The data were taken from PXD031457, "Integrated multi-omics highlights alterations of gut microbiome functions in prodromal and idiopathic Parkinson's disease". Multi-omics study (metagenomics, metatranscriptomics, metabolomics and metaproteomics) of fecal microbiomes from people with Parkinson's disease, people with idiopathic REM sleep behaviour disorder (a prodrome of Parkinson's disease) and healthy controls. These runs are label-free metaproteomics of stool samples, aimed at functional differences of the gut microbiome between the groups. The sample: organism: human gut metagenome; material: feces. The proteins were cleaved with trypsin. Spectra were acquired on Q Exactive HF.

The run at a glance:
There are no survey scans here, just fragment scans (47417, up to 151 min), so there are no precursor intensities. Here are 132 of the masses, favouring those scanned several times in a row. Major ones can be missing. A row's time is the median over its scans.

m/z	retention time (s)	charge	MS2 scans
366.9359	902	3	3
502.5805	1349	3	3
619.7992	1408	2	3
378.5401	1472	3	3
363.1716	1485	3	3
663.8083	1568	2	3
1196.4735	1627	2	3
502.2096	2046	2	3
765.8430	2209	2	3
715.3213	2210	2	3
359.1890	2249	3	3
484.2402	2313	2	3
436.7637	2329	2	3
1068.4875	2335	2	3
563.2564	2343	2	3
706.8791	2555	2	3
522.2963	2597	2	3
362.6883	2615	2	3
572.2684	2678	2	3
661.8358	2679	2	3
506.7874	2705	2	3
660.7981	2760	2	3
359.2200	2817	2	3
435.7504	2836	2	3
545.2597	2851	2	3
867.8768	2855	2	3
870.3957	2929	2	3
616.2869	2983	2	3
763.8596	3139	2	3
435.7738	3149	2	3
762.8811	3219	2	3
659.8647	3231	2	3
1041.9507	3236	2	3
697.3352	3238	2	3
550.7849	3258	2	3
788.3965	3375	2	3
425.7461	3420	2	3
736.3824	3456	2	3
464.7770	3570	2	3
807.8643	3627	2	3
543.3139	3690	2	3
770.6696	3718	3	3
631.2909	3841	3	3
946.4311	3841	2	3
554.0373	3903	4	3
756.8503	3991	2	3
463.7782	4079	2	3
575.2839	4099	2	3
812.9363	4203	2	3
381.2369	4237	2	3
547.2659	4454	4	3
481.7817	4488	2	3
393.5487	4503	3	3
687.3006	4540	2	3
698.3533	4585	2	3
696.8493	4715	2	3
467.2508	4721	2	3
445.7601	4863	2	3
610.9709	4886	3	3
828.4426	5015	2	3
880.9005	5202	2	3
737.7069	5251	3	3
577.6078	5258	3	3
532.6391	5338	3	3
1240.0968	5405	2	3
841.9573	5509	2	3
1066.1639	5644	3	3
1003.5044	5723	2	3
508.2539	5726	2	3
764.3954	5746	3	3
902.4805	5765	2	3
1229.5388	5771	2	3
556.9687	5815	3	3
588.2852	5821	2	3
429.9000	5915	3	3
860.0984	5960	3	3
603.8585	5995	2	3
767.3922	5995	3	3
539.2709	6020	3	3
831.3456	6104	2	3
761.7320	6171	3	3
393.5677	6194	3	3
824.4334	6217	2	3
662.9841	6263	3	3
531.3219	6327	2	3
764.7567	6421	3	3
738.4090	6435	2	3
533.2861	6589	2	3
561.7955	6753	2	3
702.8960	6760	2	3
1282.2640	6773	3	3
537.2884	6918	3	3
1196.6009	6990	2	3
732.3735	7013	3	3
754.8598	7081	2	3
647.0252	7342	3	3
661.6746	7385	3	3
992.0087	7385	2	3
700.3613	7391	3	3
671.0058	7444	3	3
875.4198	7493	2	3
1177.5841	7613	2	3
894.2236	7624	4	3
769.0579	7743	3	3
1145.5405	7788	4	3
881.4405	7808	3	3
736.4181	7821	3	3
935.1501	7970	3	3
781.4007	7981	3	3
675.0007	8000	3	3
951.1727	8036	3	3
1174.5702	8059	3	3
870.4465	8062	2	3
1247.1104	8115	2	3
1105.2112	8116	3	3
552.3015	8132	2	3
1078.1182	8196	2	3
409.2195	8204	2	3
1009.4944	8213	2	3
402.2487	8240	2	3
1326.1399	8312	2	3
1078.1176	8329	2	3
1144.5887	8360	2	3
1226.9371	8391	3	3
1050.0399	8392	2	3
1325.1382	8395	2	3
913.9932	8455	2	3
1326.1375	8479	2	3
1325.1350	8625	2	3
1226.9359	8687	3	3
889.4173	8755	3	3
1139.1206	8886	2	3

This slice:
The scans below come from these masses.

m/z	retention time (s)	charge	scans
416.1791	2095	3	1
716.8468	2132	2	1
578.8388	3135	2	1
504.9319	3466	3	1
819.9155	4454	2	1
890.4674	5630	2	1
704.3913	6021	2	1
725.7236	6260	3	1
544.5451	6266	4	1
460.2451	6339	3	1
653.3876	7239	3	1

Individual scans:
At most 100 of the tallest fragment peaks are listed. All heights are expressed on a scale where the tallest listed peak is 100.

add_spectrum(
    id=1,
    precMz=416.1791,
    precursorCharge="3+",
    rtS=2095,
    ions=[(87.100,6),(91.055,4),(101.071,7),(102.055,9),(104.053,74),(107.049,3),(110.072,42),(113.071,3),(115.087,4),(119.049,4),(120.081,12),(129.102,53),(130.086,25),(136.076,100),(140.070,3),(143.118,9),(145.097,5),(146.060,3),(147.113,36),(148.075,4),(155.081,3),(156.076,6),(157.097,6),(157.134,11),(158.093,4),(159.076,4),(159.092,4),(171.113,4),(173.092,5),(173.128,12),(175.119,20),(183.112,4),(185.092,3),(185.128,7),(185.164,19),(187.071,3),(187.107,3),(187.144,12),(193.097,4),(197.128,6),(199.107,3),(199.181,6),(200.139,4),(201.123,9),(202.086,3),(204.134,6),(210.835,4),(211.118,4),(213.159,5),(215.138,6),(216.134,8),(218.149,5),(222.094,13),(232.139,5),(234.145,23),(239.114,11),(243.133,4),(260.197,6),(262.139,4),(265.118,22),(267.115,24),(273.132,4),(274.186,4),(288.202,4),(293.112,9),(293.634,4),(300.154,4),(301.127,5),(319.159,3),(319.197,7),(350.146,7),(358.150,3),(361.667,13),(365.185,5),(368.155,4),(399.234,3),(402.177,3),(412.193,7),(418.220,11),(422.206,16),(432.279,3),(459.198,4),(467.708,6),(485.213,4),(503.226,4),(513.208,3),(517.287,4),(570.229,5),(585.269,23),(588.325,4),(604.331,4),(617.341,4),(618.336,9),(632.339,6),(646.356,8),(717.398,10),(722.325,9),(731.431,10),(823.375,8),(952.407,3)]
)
Annotated peaks:
mz,ion
102.055,E immonium
104.053,M immonium
110.072,H immonium
129.102,y1-H2O
130.086,y1-NH3
136.076,Y immonium
147.113,y1
211.118,internal-TH-CO
216.134,y2-H2O
234.145,y2
239.114,internal-TH
265.118,internal-YE-CO
267.115,a2
273.132,internal-HY-CO
293.112,internal-YE
301.127,internal-HY
350.146,internal-ETH-H2O
358.150,internal-HYG
361.667,y6 2+
365.185,y3
368.155,internal-ETH
402.177,internal-THY
412.193,y7 2+
422.206,y4
459.198,internal-THYG
467.708,y8-H2O 2+
585.269,y5
722.325,y6
823.375,y7
Proposed peptide: MYETHYGMSK, almost certain

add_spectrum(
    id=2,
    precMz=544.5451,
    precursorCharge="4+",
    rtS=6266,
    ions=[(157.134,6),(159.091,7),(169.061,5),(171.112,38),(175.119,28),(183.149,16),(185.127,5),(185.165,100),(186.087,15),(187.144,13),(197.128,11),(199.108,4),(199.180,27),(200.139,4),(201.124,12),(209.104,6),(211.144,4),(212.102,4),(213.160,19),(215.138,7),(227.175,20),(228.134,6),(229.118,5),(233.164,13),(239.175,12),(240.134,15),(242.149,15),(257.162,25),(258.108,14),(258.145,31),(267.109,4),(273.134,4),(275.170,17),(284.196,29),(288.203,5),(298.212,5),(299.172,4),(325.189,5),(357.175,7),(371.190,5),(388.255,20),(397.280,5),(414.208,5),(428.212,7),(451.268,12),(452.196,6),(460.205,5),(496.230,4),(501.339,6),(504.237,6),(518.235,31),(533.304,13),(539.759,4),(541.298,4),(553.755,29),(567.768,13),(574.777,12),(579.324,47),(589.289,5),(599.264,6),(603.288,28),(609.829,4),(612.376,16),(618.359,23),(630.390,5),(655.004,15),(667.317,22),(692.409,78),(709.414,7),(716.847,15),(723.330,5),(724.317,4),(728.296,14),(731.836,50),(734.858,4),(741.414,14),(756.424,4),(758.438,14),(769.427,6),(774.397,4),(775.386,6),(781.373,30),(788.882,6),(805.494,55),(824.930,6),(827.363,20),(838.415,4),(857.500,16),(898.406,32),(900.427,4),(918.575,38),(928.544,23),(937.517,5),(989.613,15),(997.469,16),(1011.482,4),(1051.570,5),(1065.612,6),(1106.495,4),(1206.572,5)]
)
Annotated peaks:
mz,ion
185.165,a2
213.160,b2
257.162,y2-H2O
258.145,y2-NH3
275.170,y2
299.172,internal-AVQ
357.175,internal-VQE
371.190,internal-QEI
388.255,y3
428.212,internal-AVQE
501.339,y4
533.304,y9 2+
612.376,y5-H2O
618.359,y11 2+
655.004,y17 3+
741.414,y6-NH3
758.438,y6
857.500,y7
928.544,y8
1065.612,y9
Proposed peptide: IVGQEHFEVAHAVQEILQK, almost certain

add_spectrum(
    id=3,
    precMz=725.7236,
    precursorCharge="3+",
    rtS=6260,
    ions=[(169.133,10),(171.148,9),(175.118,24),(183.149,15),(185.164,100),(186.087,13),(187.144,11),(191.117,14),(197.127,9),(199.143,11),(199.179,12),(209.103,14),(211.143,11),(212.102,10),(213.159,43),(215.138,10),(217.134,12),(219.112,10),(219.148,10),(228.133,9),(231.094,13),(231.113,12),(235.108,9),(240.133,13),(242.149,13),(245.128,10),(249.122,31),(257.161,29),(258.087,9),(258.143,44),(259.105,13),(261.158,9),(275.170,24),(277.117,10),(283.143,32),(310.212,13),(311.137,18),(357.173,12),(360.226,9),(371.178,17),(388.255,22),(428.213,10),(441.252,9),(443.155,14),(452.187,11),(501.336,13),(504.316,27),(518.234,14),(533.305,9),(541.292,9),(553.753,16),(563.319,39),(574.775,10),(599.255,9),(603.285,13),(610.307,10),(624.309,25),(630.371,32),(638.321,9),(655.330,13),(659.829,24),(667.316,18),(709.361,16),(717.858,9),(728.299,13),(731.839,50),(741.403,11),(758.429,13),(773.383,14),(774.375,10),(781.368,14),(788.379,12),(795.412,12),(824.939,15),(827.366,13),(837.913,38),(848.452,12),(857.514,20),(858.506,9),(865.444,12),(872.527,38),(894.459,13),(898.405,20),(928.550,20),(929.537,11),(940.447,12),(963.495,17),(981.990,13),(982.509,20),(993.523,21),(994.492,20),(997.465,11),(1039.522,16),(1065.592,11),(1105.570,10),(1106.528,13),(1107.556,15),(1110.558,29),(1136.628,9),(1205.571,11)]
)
Same neutral mass as scan 2, at another charge and at about the same time. Recurring here: that scan's y2, y3, y4, y6, y7, y8, y9 and y9 2+.
Annotated peaks:
mz,ion
185.164,a2
213.159,b2
257.161,y2-H2O
258.143,y2-NH3
275.170,y2
357.173,internal-VQE
388.255,y3
428.213,internal-AVQE
452.187,internal-GQEH
501.336,y4
533.305,y9 2+
624.309,b11 2+
630.371,y5
659.829,b12 2+
709.361,b13 2+
741.403,y6-NH3
758.429,y6
773.383,b14 2+
824.939,y14 2+
837.913,b15 2+
857.514,y7
894.459,b16 2+
928.550,y8
940.447,b8
981.990,y17 2+
1039.522,b9
1065.592,y9
1110.558,b10
1136.628,y10
Proposed peptide: IVGQEHFEVAHAVQEILQK, almost certain

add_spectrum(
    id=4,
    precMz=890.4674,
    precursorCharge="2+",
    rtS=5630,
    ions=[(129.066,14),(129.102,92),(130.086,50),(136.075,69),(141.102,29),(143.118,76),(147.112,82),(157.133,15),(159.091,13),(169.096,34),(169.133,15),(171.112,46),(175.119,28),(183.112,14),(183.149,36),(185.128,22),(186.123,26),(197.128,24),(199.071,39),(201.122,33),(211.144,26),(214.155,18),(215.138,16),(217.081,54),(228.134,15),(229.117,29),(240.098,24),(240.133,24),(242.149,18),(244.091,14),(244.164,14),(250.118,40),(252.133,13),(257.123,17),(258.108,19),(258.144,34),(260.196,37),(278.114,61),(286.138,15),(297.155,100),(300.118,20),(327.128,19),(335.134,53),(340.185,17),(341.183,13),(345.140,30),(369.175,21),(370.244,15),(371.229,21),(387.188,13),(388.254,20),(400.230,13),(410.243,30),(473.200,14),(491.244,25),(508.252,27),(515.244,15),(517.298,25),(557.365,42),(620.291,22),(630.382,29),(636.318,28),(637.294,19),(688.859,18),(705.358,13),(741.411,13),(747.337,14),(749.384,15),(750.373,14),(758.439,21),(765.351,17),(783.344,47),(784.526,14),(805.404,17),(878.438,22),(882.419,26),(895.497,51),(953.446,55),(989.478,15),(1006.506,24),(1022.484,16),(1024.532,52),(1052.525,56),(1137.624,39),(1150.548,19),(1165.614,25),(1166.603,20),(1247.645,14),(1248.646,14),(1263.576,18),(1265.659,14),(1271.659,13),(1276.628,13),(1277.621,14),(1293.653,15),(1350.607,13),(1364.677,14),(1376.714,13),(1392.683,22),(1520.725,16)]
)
Annotated peaks:
mz,ion
129.102,y1-H2O
130.086,y1-NH3
143.118,a2
147.112,y1
171.112,b2
240.133,b3-H2O
258.144,b3
260.196,y2
327.128,internal-SEQ-H2O
345.140,internal-SEQ
369.175,b4-H2O
370.244,y3-H2O
371.229,y3-NH3
387.188,b4
388.254,y3
473.200,internal-SEQQ
508.252,internal-QIEH
515.244,b5
517.298,y4
630.382,y5
688.859,y11-NH3 2+
741.411,y6-NH3
758.439,y6
805.404,y13 2+
895.497,y7
1022.484,b9
1024.532,y8
1137.624,y9
1150.548,b10
1248.646,y10-NH3
1364.677,a12
1376.714,y11-NH3
1392.683,b12
1520.725,b13
Proposed peptide: GISEQQIEHQLEQIK, almost certain

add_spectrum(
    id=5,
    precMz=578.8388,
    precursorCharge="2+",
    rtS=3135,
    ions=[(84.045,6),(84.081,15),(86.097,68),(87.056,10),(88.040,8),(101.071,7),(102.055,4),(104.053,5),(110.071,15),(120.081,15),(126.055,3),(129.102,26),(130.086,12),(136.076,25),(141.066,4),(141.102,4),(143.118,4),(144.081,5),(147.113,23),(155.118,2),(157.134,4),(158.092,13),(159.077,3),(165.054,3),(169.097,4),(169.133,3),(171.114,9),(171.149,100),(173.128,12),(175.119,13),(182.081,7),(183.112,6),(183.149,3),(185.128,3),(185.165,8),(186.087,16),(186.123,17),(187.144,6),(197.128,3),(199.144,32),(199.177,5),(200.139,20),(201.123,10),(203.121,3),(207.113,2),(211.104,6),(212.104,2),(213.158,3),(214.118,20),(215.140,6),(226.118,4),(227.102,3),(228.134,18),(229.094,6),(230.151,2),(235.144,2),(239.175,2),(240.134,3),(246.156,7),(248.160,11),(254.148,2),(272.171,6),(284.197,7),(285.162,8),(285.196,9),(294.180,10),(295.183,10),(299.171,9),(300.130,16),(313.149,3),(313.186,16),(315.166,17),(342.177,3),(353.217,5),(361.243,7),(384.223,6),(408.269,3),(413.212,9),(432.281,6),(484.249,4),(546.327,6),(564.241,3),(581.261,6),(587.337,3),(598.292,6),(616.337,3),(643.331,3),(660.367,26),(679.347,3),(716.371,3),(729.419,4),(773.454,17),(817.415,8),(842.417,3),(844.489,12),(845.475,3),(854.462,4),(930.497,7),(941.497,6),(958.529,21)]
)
Annotated peaks:
mz,ion
84.081,K-NH3 immonium
86.097,L/I immonium
87.056,N immonium
129.102,y1-H2O
130.086,y1-NH3
147.113,y1
171.149,a2
199.144,b2
230.151,y2-H2O
248.160,y2
285.196,a3
299.171,internal-NAI
300.130,internal-NNA
313.186,b3
342.177,internal-INN
361.243,y3
384.223,b4
413.212,internal-NAIN
432.281,y4
546.327,y5
660.367,y6
773.454,y7
844.489,y8
941.497,y9-NH3
958.529,y9
Proposed peptide: VVNAINNALTK, almost certain

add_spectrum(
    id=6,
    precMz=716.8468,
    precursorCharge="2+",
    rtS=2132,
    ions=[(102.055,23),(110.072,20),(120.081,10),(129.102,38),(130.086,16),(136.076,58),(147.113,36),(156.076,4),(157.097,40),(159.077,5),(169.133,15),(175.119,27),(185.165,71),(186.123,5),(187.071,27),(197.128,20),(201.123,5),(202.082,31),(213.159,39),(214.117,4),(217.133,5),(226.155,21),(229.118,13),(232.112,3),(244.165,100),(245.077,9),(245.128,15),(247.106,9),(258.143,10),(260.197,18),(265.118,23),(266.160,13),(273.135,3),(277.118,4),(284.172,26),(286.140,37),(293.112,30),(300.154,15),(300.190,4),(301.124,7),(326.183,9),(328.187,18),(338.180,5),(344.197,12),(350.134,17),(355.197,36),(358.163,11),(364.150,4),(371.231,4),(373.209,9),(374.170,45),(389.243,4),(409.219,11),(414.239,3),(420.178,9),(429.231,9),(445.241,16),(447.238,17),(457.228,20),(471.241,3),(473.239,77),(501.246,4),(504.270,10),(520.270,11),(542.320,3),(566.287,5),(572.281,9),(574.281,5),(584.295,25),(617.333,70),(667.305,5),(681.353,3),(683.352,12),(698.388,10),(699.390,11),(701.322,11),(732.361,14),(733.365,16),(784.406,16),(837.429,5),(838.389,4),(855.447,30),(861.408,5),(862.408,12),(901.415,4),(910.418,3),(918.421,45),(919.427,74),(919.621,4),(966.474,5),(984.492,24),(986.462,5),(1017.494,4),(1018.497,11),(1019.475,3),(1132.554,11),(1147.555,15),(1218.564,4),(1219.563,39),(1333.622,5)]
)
Annotated peaks:
mz,ion
102.055,E immonium
110.072,H immonium
129.102,a2
130.086,y1-NH3
136.076,Y immonium
147.113,y1
157.097,b2
258.143,a3
266.160,y2-H2O
284.172,y2
286.140,b3
338.180,internal-TVH
350.134,internal-GEY
364.150,internal-YEA
409.219,internal-ATVH
447.238,y3
501.246,internal-TVHY
566.287,y4-H2O
574.281,y9 2+
584.295,y4
667.305,y11 2+
784.406,y6
837.429,y7-H2O
855.447,y7
966.474,y8-H2O
984.492,y8
986.462,b9
1147.555,y9
1333.622,y11
Proposed peptide: VGEYEATVHYHK, almost certain

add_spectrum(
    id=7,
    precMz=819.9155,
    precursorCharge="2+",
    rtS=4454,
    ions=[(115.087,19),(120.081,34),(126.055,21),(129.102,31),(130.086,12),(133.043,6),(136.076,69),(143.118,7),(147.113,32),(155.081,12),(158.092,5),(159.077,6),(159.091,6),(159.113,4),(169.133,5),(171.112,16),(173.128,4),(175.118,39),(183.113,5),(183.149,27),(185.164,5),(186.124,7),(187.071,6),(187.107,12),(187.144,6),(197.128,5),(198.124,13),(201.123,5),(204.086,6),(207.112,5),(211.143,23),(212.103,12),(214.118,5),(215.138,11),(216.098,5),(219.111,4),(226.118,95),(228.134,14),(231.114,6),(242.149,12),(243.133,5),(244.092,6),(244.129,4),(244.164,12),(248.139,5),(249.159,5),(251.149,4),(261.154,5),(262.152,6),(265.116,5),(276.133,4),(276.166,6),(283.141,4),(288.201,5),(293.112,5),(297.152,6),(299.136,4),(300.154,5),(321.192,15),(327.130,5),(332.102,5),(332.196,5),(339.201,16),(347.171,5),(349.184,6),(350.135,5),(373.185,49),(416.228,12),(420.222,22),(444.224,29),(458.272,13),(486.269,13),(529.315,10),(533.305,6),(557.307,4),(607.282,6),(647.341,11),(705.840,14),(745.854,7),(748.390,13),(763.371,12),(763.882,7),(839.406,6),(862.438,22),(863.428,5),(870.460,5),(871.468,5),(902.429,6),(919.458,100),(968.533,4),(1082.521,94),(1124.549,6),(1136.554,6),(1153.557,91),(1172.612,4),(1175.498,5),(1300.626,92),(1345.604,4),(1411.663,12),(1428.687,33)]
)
Annotated peaks:
mz,ion
120.081,F immonium
136.076,Y immonium
158.092,y1-NH3
159.077,internal-AS
175.118,y1
183.149,a2
198.124,internal-PQ-CO
211.143,b2
216.098,internal-NT
219.111,internal-FA
226.118,internal-PQ
228.134,internal-NI
248.139,internal-QF-CO
262.152,y2
276.133,internal-QF
321.192,b3-H2O
339.201,b3
347.171,internal-QFA
349.184,y3
373.185,internal-PQF
420.222,y4
444.224,internal-PQFA
458.272,a4
486.269,b4
529.315,a5
533.305,y5
557.307,b5
607.282,internal-PQFAY
647.341,y6
705.840,y13-H2O 2+
748.390,y7
763.371,y14 2+
862.438,y8
902.429,y9-NH3
919.458,y9
1082.521,y10
1153.557,y11
1300.626,y12
1411.663,y13-NH3
1428.687,y13
Proposed peptide: LPQFAYGNTNIASSR, almost certain

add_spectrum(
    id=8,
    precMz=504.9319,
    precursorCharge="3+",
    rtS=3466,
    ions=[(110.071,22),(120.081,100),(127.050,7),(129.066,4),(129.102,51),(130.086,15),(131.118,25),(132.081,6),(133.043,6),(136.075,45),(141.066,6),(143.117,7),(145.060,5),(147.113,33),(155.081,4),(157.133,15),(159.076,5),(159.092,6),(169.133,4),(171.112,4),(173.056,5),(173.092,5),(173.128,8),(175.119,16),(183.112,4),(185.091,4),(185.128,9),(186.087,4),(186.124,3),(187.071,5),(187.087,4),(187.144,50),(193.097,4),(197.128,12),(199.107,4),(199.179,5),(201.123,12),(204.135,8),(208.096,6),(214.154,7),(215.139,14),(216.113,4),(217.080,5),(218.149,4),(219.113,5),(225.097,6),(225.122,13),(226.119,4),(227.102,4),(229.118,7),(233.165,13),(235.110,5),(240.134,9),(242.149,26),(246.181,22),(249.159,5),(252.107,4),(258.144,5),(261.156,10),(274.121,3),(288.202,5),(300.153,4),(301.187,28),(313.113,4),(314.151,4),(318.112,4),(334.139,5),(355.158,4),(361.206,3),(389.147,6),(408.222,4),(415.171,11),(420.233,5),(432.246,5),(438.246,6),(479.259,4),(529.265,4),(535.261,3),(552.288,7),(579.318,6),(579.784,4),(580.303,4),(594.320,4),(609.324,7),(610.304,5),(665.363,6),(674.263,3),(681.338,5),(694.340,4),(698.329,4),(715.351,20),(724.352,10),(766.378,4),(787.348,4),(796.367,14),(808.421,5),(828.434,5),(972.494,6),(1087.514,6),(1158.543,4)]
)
Annotated peaks:
mz,ion
110.071,H immonium
129.102,y1-H2O
130.086,y1-NH3
136.075,Y immonium
147.113,y1
186.124,y2-H2O
204.135,y2
214.154,a2
225.122,b2-NH3
240.134,internal-GSI-H2O
242.149,b2
258.144,internal-GSI
300.153,internal-LAD
301.187,y3
415.171,internal-YNH
420.233,y4-H2O
438.246,y4
535.261,y5-NH3
552.288,y5
579.784,y11 2+
580.303,b6-H2O
698.329,y6-NH3
715.351,y6
828.434,y7
972.494,y9
1087.514,y10
1158.543,y11
Proposed peptide: LQLADGSIYNHPGK, almost certain

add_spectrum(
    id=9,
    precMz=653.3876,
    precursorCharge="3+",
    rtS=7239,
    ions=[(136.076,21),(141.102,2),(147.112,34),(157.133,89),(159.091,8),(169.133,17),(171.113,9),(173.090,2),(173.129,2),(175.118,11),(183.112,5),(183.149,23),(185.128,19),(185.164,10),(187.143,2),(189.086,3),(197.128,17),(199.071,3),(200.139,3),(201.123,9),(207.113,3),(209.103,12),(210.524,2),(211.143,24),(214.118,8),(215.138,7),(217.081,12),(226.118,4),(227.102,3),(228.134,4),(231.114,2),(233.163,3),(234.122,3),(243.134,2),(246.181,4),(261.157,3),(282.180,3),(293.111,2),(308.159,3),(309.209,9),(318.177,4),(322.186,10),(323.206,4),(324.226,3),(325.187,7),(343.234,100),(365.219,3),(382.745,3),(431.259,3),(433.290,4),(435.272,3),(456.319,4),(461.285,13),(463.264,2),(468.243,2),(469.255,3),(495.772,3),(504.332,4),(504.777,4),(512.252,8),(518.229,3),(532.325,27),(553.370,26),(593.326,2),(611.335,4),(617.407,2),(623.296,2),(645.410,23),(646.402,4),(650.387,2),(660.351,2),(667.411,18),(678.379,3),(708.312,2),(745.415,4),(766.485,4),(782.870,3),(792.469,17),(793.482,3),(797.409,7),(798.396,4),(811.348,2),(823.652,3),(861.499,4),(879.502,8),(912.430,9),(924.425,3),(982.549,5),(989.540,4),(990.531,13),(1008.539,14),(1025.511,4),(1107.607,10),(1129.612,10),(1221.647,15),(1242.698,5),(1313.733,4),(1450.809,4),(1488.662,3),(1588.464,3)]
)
Annotated peaks:
mz,ion
147.112,y1
157.133,a2
169.133,internal-PV-CO
183.149,internal-IP-CO
185.128,b2
189.086,internal-SE-CO
197.128,internal-PV
199.071,internal-SE-H2O
209.103,internal-HA
211.143,internal-IP
214.118,internal-VN
217.081,internal-SE
233.163,internal-LF-CO
246.181,y2
261.157,internal-LF
282.180,b3
322.186,internal-IHA
323.206,b6 2+
324.226,internal-IPL
325.187,internal-NPI
343.234,y3
435.272,internal-LIHA
456.319,y4
461.285,internal-PLIH
469.255,internal-HALF
532.325,b10 2+
553.370,y5
617.407,a6
645.410,b6
650.387,y6-NH3
667.411,y6
766.485,y7
982.549,y9
1129.612,y10
1242.698,y11
1313.733,y12
1450.809,y13
Proposed peptide: AIPLIHALFSEVNPIPVK, almost certain

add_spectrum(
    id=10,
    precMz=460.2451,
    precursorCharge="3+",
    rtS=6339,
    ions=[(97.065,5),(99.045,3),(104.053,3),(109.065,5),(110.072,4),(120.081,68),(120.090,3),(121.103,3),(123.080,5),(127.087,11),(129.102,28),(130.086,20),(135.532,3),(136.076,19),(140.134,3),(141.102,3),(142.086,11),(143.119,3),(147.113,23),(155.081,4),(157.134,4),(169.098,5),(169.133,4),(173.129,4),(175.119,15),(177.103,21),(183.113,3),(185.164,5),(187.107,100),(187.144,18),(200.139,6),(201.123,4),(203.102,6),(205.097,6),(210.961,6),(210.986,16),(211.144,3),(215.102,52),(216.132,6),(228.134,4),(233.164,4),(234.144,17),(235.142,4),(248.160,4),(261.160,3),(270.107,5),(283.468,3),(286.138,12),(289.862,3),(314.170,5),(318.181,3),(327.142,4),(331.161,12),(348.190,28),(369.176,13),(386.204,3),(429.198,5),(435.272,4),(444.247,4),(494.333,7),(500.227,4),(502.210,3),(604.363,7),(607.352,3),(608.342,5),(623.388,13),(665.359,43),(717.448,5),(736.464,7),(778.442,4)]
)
Annotated peaks:
mz,ion
120.081,F immonium
129.102,y1-H2O
130.086,y1-NH3
147.113,y1
177.103,internal-GF-CO
187.107,a2
200.139,internal-LN-CO
205.097,internal-GF
215.102,b2
216.132,y2-H2O
228.134,internal-LN
233.164,internal-FL-CO
234.144,y2
261.160,internal-FL
286.138,internal-VDA
314.170,b3
318.181,internal-IGF
331.161,y3-NH3
348.190,y3
429.198,b4
444.247,y4-NH3
500.227,b5
608.342,y5
665.359,y6
778.442,y7
Proposed peptide: DVVDATIGFLNSK, almost certain

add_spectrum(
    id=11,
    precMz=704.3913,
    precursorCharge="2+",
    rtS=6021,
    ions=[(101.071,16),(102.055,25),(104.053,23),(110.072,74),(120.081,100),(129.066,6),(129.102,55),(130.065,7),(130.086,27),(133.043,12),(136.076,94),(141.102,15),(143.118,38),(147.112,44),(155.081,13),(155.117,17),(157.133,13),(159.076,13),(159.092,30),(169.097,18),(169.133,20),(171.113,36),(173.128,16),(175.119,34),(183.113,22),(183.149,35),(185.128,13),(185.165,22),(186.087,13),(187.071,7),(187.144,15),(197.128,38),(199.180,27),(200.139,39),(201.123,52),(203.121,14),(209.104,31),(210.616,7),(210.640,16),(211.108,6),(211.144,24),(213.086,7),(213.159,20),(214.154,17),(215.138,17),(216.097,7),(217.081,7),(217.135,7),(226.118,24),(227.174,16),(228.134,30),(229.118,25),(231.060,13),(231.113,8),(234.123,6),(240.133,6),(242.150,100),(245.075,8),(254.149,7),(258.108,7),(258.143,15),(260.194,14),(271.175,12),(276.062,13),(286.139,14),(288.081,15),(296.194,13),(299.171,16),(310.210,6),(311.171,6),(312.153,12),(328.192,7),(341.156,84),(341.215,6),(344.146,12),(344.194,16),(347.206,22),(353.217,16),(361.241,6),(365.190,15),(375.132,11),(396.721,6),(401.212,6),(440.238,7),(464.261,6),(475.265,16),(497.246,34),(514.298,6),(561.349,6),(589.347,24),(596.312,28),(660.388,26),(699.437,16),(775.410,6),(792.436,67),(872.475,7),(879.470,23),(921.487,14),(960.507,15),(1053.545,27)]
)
Annotated peaks:
mz,ion
101.071,a2
110.072,H immonium
120.081,F immonium
129.066,b2
186.087,y2-H2O
187.071,y2-NH3
214.154,a3
228.134,internal-LGG
242.150,b3
296.194,internal-PVV
341.156,y3
341.215,internal-GILG
344.194,internal-FPV
353.217,internal-PVVG
365.190,internal-GVHA
396.721,y8 2+
497.246,y5
589.347,internal-PVVGVH
596.312,y6
775.410,y8-NH3
792.436,y8
1053.545,y11
Proposed peptide: AGILGGFPVVGVHAN, almost certain

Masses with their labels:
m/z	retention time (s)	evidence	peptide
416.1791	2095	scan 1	MYETHYGMSK
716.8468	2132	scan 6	VGEYEATVHYHK
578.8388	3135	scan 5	VVNAINNALTK
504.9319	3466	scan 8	LQLADGSIYNHPGK
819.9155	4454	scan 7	LPQFAYGNTNIASSR
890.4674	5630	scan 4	GISEQQIEHQLEQIK
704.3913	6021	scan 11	AGILGGFPVVGVHAN
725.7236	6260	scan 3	IVGQEHFEVAHAVQEILQK
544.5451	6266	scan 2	IVGQEHFEVAHAVQEILQK
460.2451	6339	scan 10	DVVDATIGFLNSK
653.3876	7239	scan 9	AIPLIHALFSEVNPIPVK